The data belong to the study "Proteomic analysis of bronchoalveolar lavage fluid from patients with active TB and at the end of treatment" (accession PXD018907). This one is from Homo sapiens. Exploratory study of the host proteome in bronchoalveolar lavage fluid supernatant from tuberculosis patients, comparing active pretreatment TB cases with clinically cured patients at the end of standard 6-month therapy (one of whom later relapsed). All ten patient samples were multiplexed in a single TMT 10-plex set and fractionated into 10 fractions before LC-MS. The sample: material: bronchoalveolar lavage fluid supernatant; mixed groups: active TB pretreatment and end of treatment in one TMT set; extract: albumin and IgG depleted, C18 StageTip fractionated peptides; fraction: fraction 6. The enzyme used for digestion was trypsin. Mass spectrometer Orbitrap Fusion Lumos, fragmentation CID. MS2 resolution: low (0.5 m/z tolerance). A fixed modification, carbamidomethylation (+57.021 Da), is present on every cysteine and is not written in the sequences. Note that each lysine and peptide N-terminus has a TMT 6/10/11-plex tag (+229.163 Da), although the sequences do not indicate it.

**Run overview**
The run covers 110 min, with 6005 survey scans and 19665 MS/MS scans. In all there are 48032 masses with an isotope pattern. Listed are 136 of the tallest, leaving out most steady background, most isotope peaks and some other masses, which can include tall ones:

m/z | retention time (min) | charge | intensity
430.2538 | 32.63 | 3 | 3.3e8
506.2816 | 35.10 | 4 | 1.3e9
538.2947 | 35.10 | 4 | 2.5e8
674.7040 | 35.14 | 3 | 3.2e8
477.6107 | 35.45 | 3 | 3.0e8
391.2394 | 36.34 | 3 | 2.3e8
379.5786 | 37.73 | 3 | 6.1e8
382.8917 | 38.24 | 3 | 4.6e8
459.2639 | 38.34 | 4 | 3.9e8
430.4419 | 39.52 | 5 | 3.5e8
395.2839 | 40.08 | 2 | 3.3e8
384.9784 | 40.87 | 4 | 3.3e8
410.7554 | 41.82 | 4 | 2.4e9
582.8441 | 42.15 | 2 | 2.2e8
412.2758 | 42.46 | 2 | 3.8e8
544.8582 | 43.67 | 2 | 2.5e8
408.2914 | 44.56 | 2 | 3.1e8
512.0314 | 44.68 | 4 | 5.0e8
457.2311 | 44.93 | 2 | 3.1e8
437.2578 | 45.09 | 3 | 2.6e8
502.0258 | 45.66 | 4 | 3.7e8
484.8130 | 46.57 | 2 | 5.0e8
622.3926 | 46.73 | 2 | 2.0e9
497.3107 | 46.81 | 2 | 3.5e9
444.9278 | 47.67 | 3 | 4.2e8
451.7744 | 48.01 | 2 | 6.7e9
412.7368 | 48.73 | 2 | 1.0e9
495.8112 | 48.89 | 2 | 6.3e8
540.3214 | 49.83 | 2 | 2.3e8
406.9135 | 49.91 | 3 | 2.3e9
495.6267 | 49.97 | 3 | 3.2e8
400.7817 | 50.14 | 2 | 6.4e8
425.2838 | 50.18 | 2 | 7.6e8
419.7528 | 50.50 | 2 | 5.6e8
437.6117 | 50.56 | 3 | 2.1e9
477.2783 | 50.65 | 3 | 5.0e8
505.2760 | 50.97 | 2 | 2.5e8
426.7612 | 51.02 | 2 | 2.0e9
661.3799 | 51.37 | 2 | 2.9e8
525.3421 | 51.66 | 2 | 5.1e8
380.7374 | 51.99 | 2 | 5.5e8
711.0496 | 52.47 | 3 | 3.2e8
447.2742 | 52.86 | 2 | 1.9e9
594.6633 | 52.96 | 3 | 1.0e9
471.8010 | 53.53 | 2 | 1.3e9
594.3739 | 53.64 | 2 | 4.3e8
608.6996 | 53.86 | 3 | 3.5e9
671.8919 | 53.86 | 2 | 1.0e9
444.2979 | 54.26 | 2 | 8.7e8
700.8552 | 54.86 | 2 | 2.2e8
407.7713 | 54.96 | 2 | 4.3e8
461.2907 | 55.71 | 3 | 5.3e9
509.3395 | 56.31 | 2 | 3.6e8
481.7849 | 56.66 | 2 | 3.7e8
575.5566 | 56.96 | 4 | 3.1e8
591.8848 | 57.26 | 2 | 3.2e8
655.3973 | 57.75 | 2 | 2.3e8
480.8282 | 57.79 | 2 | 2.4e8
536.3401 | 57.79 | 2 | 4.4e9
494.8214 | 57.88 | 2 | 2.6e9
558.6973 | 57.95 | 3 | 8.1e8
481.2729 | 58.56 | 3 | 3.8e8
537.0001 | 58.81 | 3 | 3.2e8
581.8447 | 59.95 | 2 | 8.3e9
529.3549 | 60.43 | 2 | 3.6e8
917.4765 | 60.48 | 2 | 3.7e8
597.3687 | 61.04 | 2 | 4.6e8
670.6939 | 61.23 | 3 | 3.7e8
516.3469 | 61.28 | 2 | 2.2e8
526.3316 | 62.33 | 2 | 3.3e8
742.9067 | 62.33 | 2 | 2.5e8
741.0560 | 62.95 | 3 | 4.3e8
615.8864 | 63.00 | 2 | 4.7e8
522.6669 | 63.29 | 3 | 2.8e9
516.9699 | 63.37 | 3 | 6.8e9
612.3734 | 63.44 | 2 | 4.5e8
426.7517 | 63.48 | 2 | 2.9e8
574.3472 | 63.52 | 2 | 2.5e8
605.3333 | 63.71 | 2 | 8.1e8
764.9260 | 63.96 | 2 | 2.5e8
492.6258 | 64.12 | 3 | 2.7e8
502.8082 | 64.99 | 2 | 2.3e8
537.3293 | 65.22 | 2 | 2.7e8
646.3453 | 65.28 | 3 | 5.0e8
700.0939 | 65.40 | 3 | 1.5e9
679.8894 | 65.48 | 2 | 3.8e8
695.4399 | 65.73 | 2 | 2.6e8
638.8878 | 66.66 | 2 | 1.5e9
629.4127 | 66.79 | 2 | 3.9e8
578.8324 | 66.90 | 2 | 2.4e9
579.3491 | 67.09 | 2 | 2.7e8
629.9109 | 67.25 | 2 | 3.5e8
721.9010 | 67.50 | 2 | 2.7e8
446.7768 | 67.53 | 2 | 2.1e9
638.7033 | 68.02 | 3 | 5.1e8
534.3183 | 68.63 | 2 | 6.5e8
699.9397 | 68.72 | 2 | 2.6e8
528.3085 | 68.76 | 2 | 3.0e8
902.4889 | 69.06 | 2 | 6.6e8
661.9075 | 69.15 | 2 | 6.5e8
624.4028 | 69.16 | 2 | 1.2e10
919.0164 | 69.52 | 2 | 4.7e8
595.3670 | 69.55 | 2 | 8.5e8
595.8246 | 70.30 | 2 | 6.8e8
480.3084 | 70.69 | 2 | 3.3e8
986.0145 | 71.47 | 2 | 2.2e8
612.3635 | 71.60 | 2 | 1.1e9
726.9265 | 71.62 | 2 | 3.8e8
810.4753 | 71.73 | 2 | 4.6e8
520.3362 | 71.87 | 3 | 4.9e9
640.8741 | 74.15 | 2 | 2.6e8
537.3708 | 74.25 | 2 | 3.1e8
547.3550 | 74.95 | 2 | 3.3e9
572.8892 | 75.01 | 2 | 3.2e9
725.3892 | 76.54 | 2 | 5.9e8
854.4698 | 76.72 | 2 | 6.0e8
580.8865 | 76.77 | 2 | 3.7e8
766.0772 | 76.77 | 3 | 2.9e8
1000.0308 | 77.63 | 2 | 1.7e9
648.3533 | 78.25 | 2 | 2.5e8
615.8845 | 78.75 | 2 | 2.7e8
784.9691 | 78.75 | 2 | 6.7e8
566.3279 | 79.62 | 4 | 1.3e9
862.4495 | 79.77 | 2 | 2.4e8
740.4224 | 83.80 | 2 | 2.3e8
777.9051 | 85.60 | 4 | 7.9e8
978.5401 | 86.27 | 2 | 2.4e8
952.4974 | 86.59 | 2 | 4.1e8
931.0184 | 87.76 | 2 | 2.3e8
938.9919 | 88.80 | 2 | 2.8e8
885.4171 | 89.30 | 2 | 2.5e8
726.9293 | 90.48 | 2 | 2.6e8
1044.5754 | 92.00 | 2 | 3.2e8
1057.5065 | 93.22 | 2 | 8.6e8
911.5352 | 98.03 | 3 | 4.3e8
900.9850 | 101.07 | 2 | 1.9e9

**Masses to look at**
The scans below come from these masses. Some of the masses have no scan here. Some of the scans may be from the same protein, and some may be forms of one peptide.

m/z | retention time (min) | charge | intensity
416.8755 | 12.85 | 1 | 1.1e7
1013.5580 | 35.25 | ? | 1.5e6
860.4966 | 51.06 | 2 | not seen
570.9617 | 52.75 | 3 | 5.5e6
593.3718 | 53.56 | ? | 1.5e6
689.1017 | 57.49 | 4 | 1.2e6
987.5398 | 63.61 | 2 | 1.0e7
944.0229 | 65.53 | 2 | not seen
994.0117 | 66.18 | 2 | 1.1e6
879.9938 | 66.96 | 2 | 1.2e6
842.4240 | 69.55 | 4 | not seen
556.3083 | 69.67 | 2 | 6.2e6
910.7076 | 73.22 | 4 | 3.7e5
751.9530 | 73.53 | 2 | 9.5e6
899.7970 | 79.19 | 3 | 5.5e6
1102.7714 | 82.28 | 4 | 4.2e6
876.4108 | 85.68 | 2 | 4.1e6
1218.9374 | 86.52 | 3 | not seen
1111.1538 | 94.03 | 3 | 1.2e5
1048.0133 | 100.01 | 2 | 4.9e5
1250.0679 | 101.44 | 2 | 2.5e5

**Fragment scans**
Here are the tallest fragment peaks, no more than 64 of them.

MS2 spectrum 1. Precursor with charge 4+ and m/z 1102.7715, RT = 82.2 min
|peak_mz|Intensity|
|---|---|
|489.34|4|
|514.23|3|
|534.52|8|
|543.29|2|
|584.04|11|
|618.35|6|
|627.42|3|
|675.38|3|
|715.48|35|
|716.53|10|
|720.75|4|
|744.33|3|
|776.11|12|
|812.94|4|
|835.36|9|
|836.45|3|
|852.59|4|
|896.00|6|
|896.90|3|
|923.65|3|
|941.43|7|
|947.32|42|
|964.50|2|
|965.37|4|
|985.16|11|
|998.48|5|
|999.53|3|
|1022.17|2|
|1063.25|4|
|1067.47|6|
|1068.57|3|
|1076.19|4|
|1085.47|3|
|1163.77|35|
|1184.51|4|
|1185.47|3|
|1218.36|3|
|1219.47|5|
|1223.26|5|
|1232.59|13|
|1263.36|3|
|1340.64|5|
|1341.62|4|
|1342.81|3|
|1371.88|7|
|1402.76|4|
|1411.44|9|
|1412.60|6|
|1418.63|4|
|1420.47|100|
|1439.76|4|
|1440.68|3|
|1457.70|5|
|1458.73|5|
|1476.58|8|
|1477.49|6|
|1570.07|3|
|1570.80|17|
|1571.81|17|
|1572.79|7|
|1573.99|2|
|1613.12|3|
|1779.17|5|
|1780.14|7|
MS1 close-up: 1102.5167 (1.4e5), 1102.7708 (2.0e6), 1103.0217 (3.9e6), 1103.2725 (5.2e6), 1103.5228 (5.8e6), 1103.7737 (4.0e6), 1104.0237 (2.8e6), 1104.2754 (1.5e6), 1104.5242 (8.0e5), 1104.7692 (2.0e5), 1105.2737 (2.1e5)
Fragment ions:
- 489.34: y(2)
- 715.48: y(4)
- 852.59: y(5)
- 923.65: y(6)
- 896.00: y(14)(2+)
- 964.50: y(15)(2+)
- 776.11: y(18)(3+)
- 1476.58: y(24)(2+)
- 675.38: b(4)
- 835.36: b(5)
- 998.48: b(6)
- 1085.47: b(7)
- 1184.51: b(8)
- 1457.70: b(11)
- 1570.80: b(12)
- 1402.76: b(23)(2+)
- 1411.44: y(23)-NH3(2+)
- 1067.47: b(7)-H2O
- 1340.64: b(10)-H2O
- 1439.76: b(11)-H2O
- 716.53: y(4) isotope
- 836.45: b(5) isotope
- 999.53: b(6) isotope
- 1068.57: b(7)-H2O isotope
- 1185.47: b(8) isotope
- 1341.62: b(10)-H2O isotope
- 1440.68: b(11)-H2O isotope
- 1458.73: b(11) isotope
- 1571.81: b(12) isotope
Interpretation: DLCGCYSVSSVLPGCAQPWNHGETFTCTAAHPELK, very strong

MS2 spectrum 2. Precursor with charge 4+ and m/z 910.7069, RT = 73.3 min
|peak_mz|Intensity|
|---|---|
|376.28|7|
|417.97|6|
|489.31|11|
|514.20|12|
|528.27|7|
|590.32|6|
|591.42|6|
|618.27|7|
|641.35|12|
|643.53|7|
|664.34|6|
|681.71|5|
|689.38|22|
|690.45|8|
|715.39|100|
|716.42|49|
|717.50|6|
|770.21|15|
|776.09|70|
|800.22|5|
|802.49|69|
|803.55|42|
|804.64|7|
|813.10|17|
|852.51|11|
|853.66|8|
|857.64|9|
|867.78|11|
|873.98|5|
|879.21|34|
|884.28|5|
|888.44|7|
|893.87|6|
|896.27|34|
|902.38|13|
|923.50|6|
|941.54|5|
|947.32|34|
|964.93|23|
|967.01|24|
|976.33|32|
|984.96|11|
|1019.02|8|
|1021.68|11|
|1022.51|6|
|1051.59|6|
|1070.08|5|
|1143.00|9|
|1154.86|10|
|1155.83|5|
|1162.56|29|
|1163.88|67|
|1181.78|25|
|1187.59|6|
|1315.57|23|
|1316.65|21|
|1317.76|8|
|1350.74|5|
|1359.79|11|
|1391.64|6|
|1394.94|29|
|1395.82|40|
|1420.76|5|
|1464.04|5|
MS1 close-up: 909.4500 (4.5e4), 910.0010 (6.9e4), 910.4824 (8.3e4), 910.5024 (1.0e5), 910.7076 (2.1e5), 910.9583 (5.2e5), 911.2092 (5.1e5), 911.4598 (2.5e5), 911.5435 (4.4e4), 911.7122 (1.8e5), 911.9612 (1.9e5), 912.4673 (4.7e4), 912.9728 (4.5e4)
Against scan 1, the neutral mass is about 768.26 Da lighter. The peaks in common include that scan's y(2), y(4), y(5), y(6), y(14)(2+), y(15)(2+) and y(18)(3+). Shifted by that mass: scan 1's b(11) to 689.38 (b(5) here), b(12) to 802.49 (b(6) here).
Fragment ions:
- 376.28: y(1)
- 489.31: y(2)
- 618.27: y(3)
- 715.39: y(4)
- 852.51: y(5)
- 923.50: y(6)
- 867.78: y(13)(2+)
- 896.27: y(14)(2+)
- 964.93: y(15)(2+)
- 643.53: y(15)(3+)
- 1021.68: y(16)(2+)
- 776.09: y(18)(3+)
- 590.32: b(4)
- 689.38: b(5)
- 802.49: b(6)
- 1187.59: b(10)
- 1315.57: b(11)
- 1143.00: b(19)(2+)
- 1394.94: b(24)(2+)
- 690.45: b(5) isotope
- 716.42: y(4) isotope
- 803.55: b(6) isotope
- 1316.65: b(11) isotope
Interpretation: SVSSVLPGCAQPWNHGETFTCTAAHPELK, very strong

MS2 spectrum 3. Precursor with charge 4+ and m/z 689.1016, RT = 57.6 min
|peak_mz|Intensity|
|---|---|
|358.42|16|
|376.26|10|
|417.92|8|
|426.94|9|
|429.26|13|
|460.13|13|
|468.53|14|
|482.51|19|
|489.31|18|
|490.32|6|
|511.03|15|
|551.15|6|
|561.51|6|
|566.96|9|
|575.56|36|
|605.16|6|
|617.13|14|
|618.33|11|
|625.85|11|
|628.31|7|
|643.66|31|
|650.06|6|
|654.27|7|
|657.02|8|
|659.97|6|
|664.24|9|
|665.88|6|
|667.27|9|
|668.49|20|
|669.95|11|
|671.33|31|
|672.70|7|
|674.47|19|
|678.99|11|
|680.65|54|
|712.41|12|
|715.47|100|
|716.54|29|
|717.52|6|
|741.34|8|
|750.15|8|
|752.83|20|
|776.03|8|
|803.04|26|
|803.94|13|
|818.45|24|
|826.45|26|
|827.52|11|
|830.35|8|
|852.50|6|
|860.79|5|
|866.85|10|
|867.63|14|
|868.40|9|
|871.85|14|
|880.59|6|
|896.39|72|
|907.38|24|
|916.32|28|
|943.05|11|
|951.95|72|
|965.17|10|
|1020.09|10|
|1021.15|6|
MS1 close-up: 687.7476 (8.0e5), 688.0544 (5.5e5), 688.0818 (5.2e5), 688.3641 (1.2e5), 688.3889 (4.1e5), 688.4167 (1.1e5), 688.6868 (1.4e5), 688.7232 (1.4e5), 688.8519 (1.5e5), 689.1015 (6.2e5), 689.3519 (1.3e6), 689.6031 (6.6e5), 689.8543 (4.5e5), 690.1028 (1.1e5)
Against scan 2, this peptide measures about 886.42 Da lighter. Recurring here: scan 2's y(1), y(2), y(4), y(5), y(13)(2+), y(14)(2+) and y(15)(3+). Moved by the same mass: scan 2's b(11) to 429.26 (b(2) here).
Fragment ions:
- 376.26: y(1)
- 489.31: y(2)
- 715.47: y(4)
- 852.50: y(5)
- 426.94: y(5)(2+)
- 628.31: y(9)(2+)
- 678.99: y(10)(2+)
- 803.04: y(12)(2+)
- 867.63: y(13)(2+)
- 896.39: y(14)(2+)
- 643.66: y(15)(3+)
- 429.26: b(2)
- 712.41: b(4)
- 826.45: b(5)
- 482.51: b(6)(2+)
- 511.03: b(7)(2+)
- 575.56: b(8)(2+)
- 625.85: b(9)(2+)
- 750.15: b(11)(2+)
- 880.59: b(13)(2+)
- 916.32: b(14)(2+)
- 1020.09: b(16)(2+)
- 680.65: b(16)(3+)
- 490.32: y(2) isotope
- 716.54: y(4) isotope
- 827.52: b(5) isotope
Interpretation: AQPWNHGETFTCTAAHPELK, very strong

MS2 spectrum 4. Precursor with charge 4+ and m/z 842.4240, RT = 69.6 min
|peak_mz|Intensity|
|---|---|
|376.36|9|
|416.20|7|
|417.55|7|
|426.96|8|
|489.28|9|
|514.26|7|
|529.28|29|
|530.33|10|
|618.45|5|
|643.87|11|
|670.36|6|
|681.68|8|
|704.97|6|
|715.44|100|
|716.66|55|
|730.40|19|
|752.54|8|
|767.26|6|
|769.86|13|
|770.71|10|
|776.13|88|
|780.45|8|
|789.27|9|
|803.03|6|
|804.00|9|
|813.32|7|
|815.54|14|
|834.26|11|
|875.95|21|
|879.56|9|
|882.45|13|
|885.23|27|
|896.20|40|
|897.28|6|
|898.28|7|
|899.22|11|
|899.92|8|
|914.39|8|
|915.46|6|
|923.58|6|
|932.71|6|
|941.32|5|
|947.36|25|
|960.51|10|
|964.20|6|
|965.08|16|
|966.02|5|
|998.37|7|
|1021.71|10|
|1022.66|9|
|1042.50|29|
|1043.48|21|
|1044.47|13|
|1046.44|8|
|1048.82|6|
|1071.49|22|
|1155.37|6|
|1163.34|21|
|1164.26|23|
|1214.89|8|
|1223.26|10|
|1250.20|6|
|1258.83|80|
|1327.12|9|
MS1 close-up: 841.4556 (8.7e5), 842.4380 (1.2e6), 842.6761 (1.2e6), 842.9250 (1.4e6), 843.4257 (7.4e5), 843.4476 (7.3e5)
Compared with scan 2, this peptide measures about 273.13 Da lighter. The peaks in common include that scan's y(1), y(2), y(3), y(4), y(14)(2+), y(16)(2+) and y(18)(3+). Moved by the same mass: that scan's b(5) to 416.20 (b(2) here), b(6) to 529.28 (b(3) here), b(10) to 914.39 (b(7) here), b(11) to 1042.50 (b(8) here).
Fragment ions:
- 376.36: y(1)
- 489.28: y(2)
- 618.45: y(3)
- 715.44: y(4)
- 426.96: y(5)(2+)
- 752.54: y(11)(2+)
- 803.03: y(12)(2+)
- 896.20: y(14)(2+)
- 1021.71: y(16)(2+)
- 1163.34: y(18)(2+)
- 776.13: y(18)(3+)
- 416.20: b(2)
- 529.28: b(3)
- 914.39: b(7)
- 1042.50: b(8)
- 932.71: b(15)(2+)
- 530.33: b(3) isotope
- 1043.48: b(8) isotope
Interpretation: SVLPGCAQPWNHGETFTCTAAHPELK, very strong

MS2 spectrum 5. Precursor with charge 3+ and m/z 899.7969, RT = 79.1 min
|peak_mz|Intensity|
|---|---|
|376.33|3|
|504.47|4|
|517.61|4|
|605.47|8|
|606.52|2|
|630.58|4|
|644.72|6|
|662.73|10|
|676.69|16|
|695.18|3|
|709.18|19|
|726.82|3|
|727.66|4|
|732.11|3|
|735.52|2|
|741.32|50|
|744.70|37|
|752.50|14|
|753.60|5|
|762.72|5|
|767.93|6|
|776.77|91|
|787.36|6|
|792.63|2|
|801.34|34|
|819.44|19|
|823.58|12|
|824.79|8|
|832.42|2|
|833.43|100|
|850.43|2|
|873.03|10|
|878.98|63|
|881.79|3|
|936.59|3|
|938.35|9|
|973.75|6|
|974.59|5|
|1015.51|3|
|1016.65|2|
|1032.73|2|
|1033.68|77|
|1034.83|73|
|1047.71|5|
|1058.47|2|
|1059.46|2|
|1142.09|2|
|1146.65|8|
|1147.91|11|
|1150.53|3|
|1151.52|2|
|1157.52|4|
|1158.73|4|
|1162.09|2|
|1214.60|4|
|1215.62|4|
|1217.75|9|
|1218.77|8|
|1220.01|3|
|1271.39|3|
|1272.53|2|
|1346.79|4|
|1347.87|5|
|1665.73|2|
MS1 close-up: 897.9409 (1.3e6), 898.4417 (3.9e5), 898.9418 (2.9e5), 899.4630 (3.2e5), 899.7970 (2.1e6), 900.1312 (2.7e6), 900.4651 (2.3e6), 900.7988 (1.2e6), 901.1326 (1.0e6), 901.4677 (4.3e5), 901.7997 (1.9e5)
Fragment ions:
- 376.33: y(1)
- 504.47: y(2)
- 605.47: y(3)
- 752.50: y(4)
- 823.58: y(5)
- 936.59: y(6)
- 1033.68: y(7)
- 1146.65: y(8)
- 1217.75: y(9)
- 1346.79: y(10)
- 1058.47: b(7)
- 1157.52: b(8)
- 1214.60: b(9)
- 676.69: b(10)(2+)
- 741.32: b(11)(2+)
- 776.77: b(12)(2+)
- 938.35: b(15)(2+)
- 973.75: b(16)(2+)
- 606.52: y(3) isotope
- 753.60: y(4) isotope
- 1215.62: b(9) isotope
- 1218.77: y(9) isotope
Interpretation: GETFSCM(ox)VGHEALPLAFTQK, very strong

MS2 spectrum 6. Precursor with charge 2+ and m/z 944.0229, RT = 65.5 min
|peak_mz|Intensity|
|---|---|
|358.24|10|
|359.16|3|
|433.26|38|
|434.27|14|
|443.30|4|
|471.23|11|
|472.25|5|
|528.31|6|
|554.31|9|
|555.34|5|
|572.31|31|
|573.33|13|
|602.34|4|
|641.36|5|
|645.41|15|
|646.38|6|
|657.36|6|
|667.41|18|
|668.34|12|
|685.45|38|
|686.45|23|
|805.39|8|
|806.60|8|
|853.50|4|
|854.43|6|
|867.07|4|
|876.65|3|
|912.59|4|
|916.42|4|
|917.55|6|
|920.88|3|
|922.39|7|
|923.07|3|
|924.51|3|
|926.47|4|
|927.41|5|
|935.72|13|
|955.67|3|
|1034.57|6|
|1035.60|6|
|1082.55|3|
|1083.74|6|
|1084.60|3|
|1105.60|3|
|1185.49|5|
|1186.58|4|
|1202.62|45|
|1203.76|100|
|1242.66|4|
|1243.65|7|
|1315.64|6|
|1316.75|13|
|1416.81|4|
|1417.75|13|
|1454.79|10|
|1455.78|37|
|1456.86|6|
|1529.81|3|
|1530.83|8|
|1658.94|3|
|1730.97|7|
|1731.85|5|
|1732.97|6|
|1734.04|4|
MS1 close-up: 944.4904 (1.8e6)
Fragment ions:
- 433.26: y(2)
- 645.41: y(4)
- 805.39: y(5)
- 1034.57: y(7)
- 1105.60: y(8)
- 1202.62: y(9)
- 1315.64: y(10)
- 1416.81: y(11)
- 1529.81: y(12)
- 358.24: b(1)
- 471.23: b(2)
- 572.31: b(3)
- 685.45: b(4)
- 853.50: b(6)
- 1082.55: b(8)
- 1242.66: b(9)
- 1454.79: b(11)
- 916.42: y(6)-NH3
- 1185.49: y(9)-NH3
- 554.31: b(3)-H2O
- 667.41: b(4)-H2O
- 443.30: a(2)
- 657.36: a(4)
- 434.27: y(2) isotope
- 472.25: b(2) isotope
- 573.33: b(3) isotope
- 646.38: y(4) isotope
- 1186.58: y(9)-NH3 isotope
Interpretation: QLTLPATQCPDGK, very strong

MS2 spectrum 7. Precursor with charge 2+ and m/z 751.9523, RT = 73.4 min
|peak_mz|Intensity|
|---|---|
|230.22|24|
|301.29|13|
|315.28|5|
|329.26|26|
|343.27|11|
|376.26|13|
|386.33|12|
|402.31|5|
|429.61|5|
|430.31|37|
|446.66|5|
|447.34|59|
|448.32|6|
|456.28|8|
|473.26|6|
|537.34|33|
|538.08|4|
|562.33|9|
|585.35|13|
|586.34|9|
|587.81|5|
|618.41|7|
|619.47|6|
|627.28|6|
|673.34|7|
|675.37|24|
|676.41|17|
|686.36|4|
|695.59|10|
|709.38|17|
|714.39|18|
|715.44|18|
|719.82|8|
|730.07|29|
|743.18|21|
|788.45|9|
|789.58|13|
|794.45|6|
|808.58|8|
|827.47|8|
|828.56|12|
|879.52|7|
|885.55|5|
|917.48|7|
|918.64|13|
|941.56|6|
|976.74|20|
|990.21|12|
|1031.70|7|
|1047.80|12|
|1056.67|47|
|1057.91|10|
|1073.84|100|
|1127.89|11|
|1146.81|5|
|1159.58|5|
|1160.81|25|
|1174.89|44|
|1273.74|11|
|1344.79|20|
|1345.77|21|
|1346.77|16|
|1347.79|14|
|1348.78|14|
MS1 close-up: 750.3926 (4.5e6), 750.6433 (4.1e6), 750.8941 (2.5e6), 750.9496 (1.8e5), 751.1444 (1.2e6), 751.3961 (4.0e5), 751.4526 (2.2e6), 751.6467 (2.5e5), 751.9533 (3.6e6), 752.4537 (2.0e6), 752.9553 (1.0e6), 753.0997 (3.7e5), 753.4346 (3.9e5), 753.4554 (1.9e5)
Fragment ions:
- 376.26: y(1)
- 447.34: y(2)
- 562.33: y(3)
- 709.38: y(4)
- 808.58: y(5)
- 879.52: y(6)
- 976.74: y(7)
- 1073.84: y(8)
- 537.34: y(8)(2+)
- 1174.89: y(9)
- 587.81: y(9)(2+)
- 329.26: b(1)
- 430.31: b(2)
- 695.59: b(5)
- 794.45: b(6)
- 941.56: b(7)
- 1056.67: b(8)
- 301.29: a(1)
- 402.31: a(2)
- 743.18: precursor-H2O(2+)
- 448.32: y(2) isotope
Interpretation: VTPPAVFDAK, very strong

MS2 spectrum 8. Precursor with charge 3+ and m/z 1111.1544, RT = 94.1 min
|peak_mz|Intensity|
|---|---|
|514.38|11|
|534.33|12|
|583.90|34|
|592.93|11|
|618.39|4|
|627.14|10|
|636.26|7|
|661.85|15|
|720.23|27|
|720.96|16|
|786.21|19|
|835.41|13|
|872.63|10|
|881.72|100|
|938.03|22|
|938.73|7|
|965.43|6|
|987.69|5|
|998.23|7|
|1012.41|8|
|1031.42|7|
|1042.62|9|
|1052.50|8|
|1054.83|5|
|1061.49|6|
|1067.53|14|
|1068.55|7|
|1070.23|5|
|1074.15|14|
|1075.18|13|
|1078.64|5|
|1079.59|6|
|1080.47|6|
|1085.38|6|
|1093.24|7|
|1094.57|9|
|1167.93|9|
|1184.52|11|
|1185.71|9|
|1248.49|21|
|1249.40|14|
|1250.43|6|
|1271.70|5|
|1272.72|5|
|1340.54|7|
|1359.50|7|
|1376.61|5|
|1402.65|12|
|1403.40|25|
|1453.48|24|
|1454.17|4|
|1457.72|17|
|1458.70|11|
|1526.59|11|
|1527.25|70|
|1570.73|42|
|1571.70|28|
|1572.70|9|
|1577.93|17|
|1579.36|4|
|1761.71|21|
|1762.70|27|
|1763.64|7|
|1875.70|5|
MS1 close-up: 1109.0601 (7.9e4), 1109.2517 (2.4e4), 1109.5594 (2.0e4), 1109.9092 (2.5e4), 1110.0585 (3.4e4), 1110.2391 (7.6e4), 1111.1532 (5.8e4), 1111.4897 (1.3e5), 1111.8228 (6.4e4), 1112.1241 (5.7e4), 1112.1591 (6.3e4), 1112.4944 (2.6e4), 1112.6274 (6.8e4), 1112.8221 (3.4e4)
Against scan 1, this peptide measures about 1076.62 Da lighter. Shared peaks include scan 1's b(5), b(7), b(8), b(11), b(12) and b(23)(2+). Moved by the same mass, divided by the ion's charge: that scan's y(24)(2+) to 938.03 (y(16)(2+) here).
Fragment ions:
- 965.43: y(8)
- 1248.49: y(10)
- 1376.61: y(11)
- 1761.71: y(15)
- 881.72: y(15)(2+)
- 938.03: y(16)(2+)
- 987.69: y(17)(2+)
- 1031.42: y(18)(2+)
- 1167.93: y(21)(2+)
- 618.39: b(3)
- 835.41: b(5)
- 1085.38: b(7)
- 1184.52: b(8)
- 592.93: b(8)(2+)
- 1271.70: b(9)
- 636.26: b(9)(2+)
- 1457.72: b(11)
- 1570.73: b(12)
- 1042.62: b(17)(2+)
- 1402.65: b(23)(2+)
- 1453.48: b(24)(2+)
- 1526.59: b(25)(2+)
- 1359.50: y(11)-NH3
- 1067.53: b(7)-H2O
- 583.90: b(8)-H2O(2+)
- 1340.54: b(10)-H2O
- 1068.55: b(7)-H2O isotope
- 1185.71: b(8) isotope
- 1249.40: y(10) isotope
- 1458.70: b(11) isotope
- 1571.70: b(12) isotope
- 1762.70: y(15) isotope
Interpretation: DLCGCYSVSSVLPGCAQPWNHGETFTC, very strong

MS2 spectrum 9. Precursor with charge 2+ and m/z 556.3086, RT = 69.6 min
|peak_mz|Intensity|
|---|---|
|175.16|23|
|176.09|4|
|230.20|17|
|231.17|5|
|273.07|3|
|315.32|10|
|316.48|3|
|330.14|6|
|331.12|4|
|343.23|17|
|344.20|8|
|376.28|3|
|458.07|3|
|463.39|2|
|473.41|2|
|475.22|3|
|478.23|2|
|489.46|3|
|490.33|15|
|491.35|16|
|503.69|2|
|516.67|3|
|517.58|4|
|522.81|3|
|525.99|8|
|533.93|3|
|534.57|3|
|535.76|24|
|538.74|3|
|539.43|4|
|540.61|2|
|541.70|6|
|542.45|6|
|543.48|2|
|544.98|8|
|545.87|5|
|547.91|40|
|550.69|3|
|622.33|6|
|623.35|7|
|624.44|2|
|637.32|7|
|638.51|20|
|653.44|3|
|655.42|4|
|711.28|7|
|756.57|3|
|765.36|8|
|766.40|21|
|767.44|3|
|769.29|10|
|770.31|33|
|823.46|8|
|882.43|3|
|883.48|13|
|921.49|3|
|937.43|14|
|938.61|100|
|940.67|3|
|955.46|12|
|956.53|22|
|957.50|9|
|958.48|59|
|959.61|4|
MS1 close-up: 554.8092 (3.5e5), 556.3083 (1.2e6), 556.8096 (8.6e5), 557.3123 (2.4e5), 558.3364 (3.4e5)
Fragment ions:
- 175.16: y(1)
- 475.22: y(4)
- 622.33: y(5)
- 769.29: y(6)
- 343.23: b(1)
- 490.33: b(2)
- 637.32: b(3)
- 766.40: b(4)
- 823.46: b(5)
- 937.43: b(6)
- 315.32: a(1)
- 767.44: b(4) isotope
Interpretation: LFFEGNR, very strong

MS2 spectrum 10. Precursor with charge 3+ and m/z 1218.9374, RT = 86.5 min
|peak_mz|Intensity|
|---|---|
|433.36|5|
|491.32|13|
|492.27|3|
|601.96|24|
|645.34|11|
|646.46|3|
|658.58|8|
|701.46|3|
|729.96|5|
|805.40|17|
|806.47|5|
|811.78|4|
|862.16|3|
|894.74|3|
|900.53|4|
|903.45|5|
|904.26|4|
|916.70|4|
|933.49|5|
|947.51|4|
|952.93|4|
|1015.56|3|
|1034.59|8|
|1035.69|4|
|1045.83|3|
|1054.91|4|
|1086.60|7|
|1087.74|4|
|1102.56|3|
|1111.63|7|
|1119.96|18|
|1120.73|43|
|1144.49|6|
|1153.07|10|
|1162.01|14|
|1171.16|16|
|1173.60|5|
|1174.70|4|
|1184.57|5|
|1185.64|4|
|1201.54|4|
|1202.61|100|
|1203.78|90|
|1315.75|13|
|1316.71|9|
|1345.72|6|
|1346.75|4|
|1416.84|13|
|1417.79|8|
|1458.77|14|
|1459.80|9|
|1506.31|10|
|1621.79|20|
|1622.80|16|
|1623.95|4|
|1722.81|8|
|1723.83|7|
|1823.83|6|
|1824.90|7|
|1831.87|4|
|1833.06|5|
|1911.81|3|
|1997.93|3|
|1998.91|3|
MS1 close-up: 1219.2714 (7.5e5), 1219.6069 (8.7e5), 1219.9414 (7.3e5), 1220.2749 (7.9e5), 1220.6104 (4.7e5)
Relative to scan 6, the neutral mass is about 1767.76 Da heavier. Shared peaks include that scan's y(2), y(4), y(5), y(7), y(9), y(10) and y(11).
Fragment ions:
- 433.36: y(2)
- 645.34: y(4)
- 805.40: y(5)
- 933.49: y(6)
- 1034.59: y(7)
- 1202.61: y(9)
- 601.96: y(9)(2+)
- 1315.75: y(10)
- 658.58: y(10)(2+)
- 1416.84: y(11)
- 1831.87: y(15)
- 916.70: y(15)(2+)
- 491.32: b(2)
- 900.53: b(6)
- 1015.56: b(7)
- 1086.60: b(8)
- 1173.60: b(9)
- 1345.72: b(11)
- 1458.77: b(12)
- 1621.79: b(13)
- 1722.81: b(14)
- 1823.83: b(15)
- 1997.93: b(17)
- 1119.96: b(19)(2+)
- 1184.57: y(9)-H2O
- 903.45: b(15)-H2O(2+)
- 1162.01: b(20)-H2O(2+) or b(20)-NH3(2+)
- 492.27: b(2) isotope
- 646.46: y(4) isotope
- 806.47: y(5) isotope
- 1035.69: y(7) isotope
- 1087.74: b(8) isotope
- 1174.70: b(9) isotope
- 1203.78: y(9) isotope
- 1316.71: y(10) isotope
- 1346.75: b(11) isotope
- 1417.79: y(11) isotope
- 1459.80: b(12) isotope
- 1622.80: b(13) isotope
- 1723.83: b(14) isotope
- 1824.90: b(15) isotope
- 1833.06: y(15) isotope
- 1998.91: b(17) isotope
Interpretation: NFPPSQDASGDLYTTSSQLTLPATQCPDGK, very strong

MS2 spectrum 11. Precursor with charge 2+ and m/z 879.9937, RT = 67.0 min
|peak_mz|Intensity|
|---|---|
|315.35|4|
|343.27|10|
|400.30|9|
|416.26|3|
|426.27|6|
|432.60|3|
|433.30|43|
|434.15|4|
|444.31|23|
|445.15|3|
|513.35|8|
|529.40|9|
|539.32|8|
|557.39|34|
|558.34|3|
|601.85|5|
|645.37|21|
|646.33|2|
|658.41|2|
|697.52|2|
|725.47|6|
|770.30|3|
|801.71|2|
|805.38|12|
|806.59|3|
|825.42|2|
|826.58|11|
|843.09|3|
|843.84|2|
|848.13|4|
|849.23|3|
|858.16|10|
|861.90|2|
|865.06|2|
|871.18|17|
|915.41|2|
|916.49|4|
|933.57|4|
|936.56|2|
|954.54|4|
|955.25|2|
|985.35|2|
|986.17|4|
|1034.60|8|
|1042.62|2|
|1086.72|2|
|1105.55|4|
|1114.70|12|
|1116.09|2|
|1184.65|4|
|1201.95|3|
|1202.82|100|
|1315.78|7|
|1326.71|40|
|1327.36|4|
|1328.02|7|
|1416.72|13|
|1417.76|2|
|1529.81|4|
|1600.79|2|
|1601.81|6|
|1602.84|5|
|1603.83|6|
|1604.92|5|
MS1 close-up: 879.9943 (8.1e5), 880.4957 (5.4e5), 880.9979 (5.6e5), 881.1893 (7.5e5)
Compared with scan 6, the neutral mass is about 128.06 Da lighter. Shared peaks include scan 6's y(2), y(4), y(5), y(7), y(8), y(9), y(10) and y(11). Shifted by that mass: scan 6's b(2) to 343.27 (b(1) here), b(3) to 444.31 (b(2) here), b(4) to 557.39 (b(3) here), b(6) to 725.47 (b(5) here), b(8) to 954.54 (b(7) here).
Fragment ions:
- 433.30: y(2)
- 645.37: y(4)
- 805.38: y(5)
- 933.57: y(6)
- 1034.60: y(7)
- 1105.55: y(8)
- 1202.82: y(9)
- 601.85: y(9)(2+)
- 1315.78: y(10)
- 658.41: y(10)(2+)
- 1416.72: y(11)
- 343.27: b(1)
- 444.31: b(2)
- 557.39: b(3)
- 725.47: b(5)
- 826.58: b(6)
- 954.54: b(7)
- 1114.70: b(8)
- 1326.71: b(10)
- 915.41: y(6)-H2O
- 916.49: y(6)-NH3
- 1184.65: y(9)-H2O
- 426.27: b(2)-H2O
- 539.32: b(3)-H2O
- 936.56: b(7)-H2O
- 315.35: a(1)
- 529.40: a(3)
- 697.52: a(5)
- 1086.72: a(8)
- 871.18: precursor-H2O(2+)
- 434.15: y(2) isotope
- 445.15: b(2) isotope
- 558.34: b(3) isotope
- 646.33: y(4) isotope
- 1417.76: y(11) isotope
Interpretation: LTLPATQCPDGK, very strong

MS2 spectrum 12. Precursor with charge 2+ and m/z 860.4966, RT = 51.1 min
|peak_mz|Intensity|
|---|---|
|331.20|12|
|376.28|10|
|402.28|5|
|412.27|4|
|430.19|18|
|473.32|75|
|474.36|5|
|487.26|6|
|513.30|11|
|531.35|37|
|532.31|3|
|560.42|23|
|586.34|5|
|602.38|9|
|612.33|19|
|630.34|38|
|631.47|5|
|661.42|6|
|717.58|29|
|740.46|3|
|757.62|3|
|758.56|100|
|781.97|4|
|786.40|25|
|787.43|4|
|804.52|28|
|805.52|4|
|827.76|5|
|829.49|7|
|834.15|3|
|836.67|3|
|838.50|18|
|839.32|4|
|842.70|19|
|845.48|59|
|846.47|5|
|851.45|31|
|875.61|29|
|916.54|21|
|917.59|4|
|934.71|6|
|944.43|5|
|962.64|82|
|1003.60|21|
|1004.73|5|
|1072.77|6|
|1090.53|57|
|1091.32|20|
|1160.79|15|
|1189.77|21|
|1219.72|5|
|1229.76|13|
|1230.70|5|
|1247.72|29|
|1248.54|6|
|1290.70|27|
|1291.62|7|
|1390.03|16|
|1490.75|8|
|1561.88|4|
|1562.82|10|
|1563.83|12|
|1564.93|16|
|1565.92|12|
Fragment ions:
- 376.28: y(1)
- 473.32: y(2)
- 560.42: y(3)
- 661.42: y(4)
- 758.56: y(5)
- 845.48: y(6)
- 916.54: y(7)
- 1003.60: y(8)
- 1090.53: y(9)
- 1189.77: y(10)
- 1290.70: y(11)
- 1390.03: y(12)
- 331.20: b(1)
- 430.19: b(2)
- 531.35: b(3)
- 630.34: b(4)
- 717.58: b(5)
- 804.52: b(6)
- 875.61: b(7)
- 962.64: b(8)
- 1160.79: b(10)
- 1247.72: b(11)
- 740.46: y(5)-H2O
- 1072.77: y(9)-H2O
- 586.34: y(10)-H2O(2+)
- 412.27: b(2)-H2O
- 513.30: b(3)-H2O
- 612.33: b(4)-H2O
- 786.40: b(6)-H2O
- 944.43: b(8)-H2O
- 1229.76: b(11)-H2O
- 402.28: a(2)
- 602.38: a(4)
- 934.71: a(8)
- 1219.72: a(11)
- 851.45: precursor-H2O(2+)
- 474.36: y(2) isotope
- 532.31: b(3) isotope
- 631.47: b(4) isotope
- 787.43: b(6)-H2O isotope
- 805.52: b(6) isotope
- 846.47: y(6) isotope
- 917.59: y(7) isotope
- 1004.73: y(8) isotope
- 1230.70: b(11)-H2O isotope
- 1248.54: b(11) isotope
- 1291.62: y(11) isotope
Interpretation: TVTVSSASPTSPK, very strong

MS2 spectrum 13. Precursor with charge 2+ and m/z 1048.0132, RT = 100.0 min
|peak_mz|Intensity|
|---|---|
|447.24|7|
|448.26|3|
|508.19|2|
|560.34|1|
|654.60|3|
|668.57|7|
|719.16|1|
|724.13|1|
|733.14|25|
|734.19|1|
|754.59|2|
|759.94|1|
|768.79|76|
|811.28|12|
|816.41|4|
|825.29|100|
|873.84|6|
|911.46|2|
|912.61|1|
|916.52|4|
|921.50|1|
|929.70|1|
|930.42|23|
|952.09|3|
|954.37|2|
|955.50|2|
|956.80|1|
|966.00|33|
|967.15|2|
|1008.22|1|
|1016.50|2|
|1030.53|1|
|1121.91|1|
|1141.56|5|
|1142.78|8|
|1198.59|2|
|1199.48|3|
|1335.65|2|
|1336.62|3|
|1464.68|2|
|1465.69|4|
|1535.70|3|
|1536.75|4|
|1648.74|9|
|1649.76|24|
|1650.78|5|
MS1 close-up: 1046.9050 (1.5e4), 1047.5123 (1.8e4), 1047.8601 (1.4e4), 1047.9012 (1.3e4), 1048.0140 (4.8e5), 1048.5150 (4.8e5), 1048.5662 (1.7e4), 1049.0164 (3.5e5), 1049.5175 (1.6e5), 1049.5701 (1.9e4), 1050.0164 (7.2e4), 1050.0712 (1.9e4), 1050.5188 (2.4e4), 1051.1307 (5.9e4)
Fragment ions:
- 447.24: y(4)
- 560.34: y(5)
- 911.46: b(6)
- 1141.56: b(8)
- 1198.59: b(9)
- 1335.65: b(10)
- 668.57: b(10)(2+)
- 1464.68: b(11)
- 733.14: b(11)(2+)
- 1535.70: b(12)
- 768.79: b(12)(2+)
- 1648.74: b(13)
- 825.29: b(13)(2+)
- 930.42: b(15)(2+)
- 912.61: b(6) isotope
Interpretation: GETFSCMVGHEALPLAF, very strong

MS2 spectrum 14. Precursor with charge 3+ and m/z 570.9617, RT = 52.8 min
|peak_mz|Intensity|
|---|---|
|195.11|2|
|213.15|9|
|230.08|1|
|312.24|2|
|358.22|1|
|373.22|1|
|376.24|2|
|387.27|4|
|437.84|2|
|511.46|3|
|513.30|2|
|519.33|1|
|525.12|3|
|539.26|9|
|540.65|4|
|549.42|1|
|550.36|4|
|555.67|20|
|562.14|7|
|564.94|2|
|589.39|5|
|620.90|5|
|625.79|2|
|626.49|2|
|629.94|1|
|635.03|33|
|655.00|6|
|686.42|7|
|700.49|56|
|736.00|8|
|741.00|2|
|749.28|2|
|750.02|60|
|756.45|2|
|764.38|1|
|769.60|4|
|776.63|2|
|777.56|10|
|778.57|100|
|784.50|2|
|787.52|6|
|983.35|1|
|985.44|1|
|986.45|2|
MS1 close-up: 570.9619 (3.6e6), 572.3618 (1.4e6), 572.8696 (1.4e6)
Fragment ions:
- 213.15: y(2)
- 312.24: y(3)
- 387.27: b(3)(2+)
- 511.46: b(5)(2+)
- 635.03: b(7)(2+)
- 700.49: b(8)(2+)
- 750.02: b(9)(2+)
- 778.57: b(10)(2+)
- 195.11: y(2)-H2O
- 625.79: b(7)-H2O(2+)
- 769.60: b(10)-H2O(2+)
Interpretation: KGETFSCMVGH, very strong

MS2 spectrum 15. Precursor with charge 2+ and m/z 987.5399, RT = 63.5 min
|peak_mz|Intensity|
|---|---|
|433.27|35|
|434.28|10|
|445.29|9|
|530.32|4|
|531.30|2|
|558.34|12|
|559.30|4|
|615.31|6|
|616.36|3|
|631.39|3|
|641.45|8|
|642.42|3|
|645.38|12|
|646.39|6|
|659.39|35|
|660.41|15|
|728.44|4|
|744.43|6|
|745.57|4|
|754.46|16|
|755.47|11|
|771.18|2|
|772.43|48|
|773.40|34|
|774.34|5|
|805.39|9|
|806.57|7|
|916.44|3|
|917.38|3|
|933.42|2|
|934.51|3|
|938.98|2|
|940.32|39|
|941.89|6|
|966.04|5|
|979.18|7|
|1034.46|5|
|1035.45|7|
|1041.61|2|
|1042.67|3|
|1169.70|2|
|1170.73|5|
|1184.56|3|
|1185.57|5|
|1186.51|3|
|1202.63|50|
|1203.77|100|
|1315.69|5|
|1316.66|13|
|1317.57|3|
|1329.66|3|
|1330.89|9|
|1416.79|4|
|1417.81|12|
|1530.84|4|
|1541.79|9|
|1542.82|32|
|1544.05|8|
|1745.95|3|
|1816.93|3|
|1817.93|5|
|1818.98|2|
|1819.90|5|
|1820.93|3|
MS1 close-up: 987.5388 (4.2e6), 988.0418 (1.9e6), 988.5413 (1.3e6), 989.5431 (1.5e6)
Relative to scan 6, this peptide measures about 87.03 Da heavier. Recurring here: that scan's y(2), y(4), y(5), y(7), y(9), y(10) and y(11). Shifted by that mass: scan 6's b(1) to 445.29 (b(2) here), b(2) to 558.34 (b(3) here), b(3) to 659.39 (b(4) here), b(4) to 772.43 (b(5) here), b(8) to 1169.70 (b(9) here).
Fragment ions:
- 433.27: y(2)
- 645.38: y(4)
- 805.39: y(5)
- 933.42: y(6)
- 1034.46: y(7)
- 1202.63: y(9)
- 1315.69: y(10)
- 1416.79: y(11)
- 445.29: b(2)
- 558.34: b(3)
- 659.39: b(4)
- 772.43: b(5)
- 1041.61: b(8)
- 1169.70: b(9)
- 1329.66: b(10)
- 1541.79: b(12)
- 916.44: y(6)-NH3
- 1184.56: y(9)-H2O
- 1185.57: y(9)-NH3
- 641.45: b(4)-H2O
- 754.46: b(5)-H2O
- 631.39: a(4)
- 744.43: a(5)
- 434.28: y(2) isotope
- 559.30: b(3) isotope
- 646.39: y(4) isotope
- 660.41: b(4) isotope
- 1186.51: y(9)-NH3 isotope
Interpretation: SQLTLPATQCPDGK, very strong

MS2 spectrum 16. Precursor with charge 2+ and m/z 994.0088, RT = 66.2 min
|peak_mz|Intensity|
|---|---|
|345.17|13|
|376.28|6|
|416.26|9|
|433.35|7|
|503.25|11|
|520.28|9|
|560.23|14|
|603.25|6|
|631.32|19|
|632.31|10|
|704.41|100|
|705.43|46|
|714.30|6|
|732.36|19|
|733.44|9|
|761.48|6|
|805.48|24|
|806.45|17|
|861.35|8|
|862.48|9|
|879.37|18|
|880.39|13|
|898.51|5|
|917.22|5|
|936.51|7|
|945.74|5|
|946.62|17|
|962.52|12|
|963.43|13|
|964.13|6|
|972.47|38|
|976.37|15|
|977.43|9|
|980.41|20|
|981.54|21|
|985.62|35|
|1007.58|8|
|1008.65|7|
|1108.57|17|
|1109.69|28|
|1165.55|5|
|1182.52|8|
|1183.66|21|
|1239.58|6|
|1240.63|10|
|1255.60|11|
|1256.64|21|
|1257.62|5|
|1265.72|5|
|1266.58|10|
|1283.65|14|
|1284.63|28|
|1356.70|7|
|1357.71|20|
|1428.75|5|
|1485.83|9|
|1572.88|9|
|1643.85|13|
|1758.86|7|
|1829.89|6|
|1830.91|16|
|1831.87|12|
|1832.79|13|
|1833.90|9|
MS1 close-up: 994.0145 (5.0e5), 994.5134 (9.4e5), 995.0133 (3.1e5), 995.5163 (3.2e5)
Fragment ions:
- 376.28: y(1)
- 433.35: y(2)
- 520.28: y(3)
- 704.41: y(5)
- 805.48: y(6)
- 1007.58: y(7)
- 1108.57: y(8)
- 1255.60: y(9)
- 1356.70: y(10)
- 345.17: b(1)
- 416.26: b(2)
- 503.25: b(3)
- 560.23: b(4)
- 631.32: b(5)
- 732.36: b(6)
- 879.37: b(7)
- 980.41: b(8)
- 1182.52: b(9)
- 1283.65: b(10)
- 861.35: b(7)-H2O
- 962.52: b(8)-H2O
- 1165.55: b(9)-NH3
- 1265.72: b(10)-H2O
- 603.25: a(5)
- 632.31: b(5) isotope
- 705.43: y(5) isotope
- 733.44: b(6) isotope
Interpretation: DASGATFTW(ox)TPSSGK, strong

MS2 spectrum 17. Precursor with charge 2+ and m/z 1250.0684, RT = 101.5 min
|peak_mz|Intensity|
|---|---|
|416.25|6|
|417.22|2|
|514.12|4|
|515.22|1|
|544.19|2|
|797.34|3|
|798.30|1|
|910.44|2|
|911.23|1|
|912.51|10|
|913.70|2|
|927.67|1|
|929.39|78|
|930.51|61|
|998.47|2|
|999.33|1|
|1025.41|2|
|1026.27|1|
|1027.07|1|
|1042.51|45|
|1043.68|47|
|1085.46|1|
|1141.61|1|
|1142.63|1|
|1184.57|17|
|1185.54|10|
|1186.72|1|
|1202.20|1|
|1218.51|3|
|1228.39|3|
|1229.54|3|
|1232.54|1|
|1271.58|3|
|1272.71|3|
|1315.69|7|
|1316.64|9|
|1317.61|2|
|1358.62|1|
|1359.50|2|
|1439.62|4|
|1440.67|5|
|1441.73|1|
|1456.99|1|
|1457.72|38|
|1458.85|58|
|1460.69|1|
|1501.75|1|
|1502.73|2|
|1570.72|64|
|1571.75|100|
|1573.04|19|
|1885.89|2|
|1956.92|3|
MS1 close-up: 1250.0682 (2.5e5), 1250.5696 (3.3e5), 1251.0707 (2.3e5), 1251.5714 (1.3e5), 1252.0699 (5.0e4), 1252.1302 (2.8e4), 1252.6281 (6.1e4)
Compared with scan 8, the neutral mass is about 832.32 Da lighter. The peaks in common include that scan's b(7), b(8), b(9), b(11) and b(12). Moved by the same mass: scan 8's y(10) to 416.25 (y(3) here), y(15) to 929.39 (y(8) here).
Fragment ions:
- 416.25: y(3)
- 929.39: y(8)
- 1042.51: y(9)
- 1315.69: y(12)
- 998.47: b(6)
- 1085.46: b(7)
- 1184.57: b(8)
- 1271.58: b(9)
- 1358.62: b(10)
- 1457.72: b(11)
- 1570.72: b(12)
- 912.51: y(8)-NH3
- 1439.62: b(11)-H2O
- 1440.67: b(11)-NH3
- 417.22: y(3) isotope
- 913.70: y(8)-NH3 isotope
- 999.33: b(6) isotope
- 1185.54: b(8) isotope
- 1441.73: b(11)-NH3 isotope
Interpretation: DLCGCYSVSSVLPGCAQPWN, strong

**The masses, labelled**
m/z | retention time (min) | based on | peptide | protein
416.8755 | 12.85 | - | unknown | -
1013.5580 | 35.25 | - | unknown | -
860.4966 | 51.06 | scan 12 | TVTVSSASPTSPK | Immunoglobulin alpha-2 heavy chain (P0DOX2)
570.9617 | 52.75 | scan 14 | KGETFSCMVGH | Immunoglobulin alpha-2 heavy chain (P0DOX2) (or a close relative)
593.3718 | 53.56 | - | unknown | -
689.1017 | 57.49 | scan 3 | AQPWNHGETFTCTAAHPELK | Immunoglobulin alpha-2 heavy chain (P0DOX2) (or a close relative)
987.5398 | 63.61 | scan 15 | SQLTLPATQCPDGK | Immunoglobulin alpha-2 heavy chain (P0DOX2) (or a close relative)
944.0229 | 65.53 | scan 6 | QLTLPATQCPDGK | Immunoglobulin alpha-2 heavy chain (P0DOX2) (or a close relative)
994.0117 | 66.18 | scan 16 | DASGATFTW(ox)TPSSGK | Immunoglobulin alpha-2 heavy chain (P0DOX2) (or a close relative)
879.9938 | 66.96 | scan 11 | LTLPATQCPDGK | Immunoglobulin alpha-2 heavy chain (P0DOX2) (or a close relative)
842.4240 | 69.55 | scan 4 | SVLPGCAQPWNHGETFTCTAAHPELK | Immunoglobulin alpha-2 heavy chain (P0DOX2) (or a close relative)
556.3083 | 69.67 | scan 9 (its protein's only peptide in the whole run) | LFFEGNR | PDILT (rests on one peptide)
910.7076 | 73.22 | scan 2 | SVSSVLPGCAQPWNHGETFTCTAAHPELK | Immunoglobulin alpha-2 heavy chain (P0DOX2) (or a close relative)
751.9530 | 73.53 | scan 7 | VTPPAVFDAK | ANXA3
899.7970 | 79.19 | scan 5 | GETFSCM(ox)VGHEALPLAFTQK | Immunoglobulin alpha-2 heavy chain (P0DOX2) (or a close relative)
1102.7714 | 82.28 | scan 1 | DLCGCYSVSSVLPGCAQPWNHGETFTCTAAHPELK | Immunoglobulin alpha-2 heavy chain (P0DOX2) (or a close relative)
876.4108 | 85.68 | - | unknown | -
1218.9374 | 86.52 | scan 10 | NFPPSQDASGDLYTTSSQLTLPATQCPDGK | Immunoglobulin alpha-2 heavy chain (P0DOX2) (or a close relative)
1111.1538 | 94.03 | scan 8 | DLCGCYSVSSVLPGCAQPWNHGETFTC | Immunoglobulin alpha-2 heavy chain (P0DOX2) (or a close relative)
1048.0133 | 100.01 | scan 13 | GETFSCMVGHEALPLAF | Immunoglobulin alpha-2 heavy chain (P0DOX2) (or a close relative)
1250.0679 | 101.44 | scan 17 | DLCGCYSVSSVLPGCAQPWN | Immunoglobulin alpha-2 heavy chain (P0DOX2) (or a close relative)

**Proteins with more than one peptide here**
- Scans 1, 2, 3, 4, 5, 6, 8, 10, 11, 12, 13, 14, 15, 16 and 17: 15 peptides of Immunoglobulin alpha-2 heavy chain (P0DOX2). These scans cover residues 110-122, 167-196, 256-270, 280-314 and 409-429 of its 455 residues. 14 of the peptides could also come from a close relative.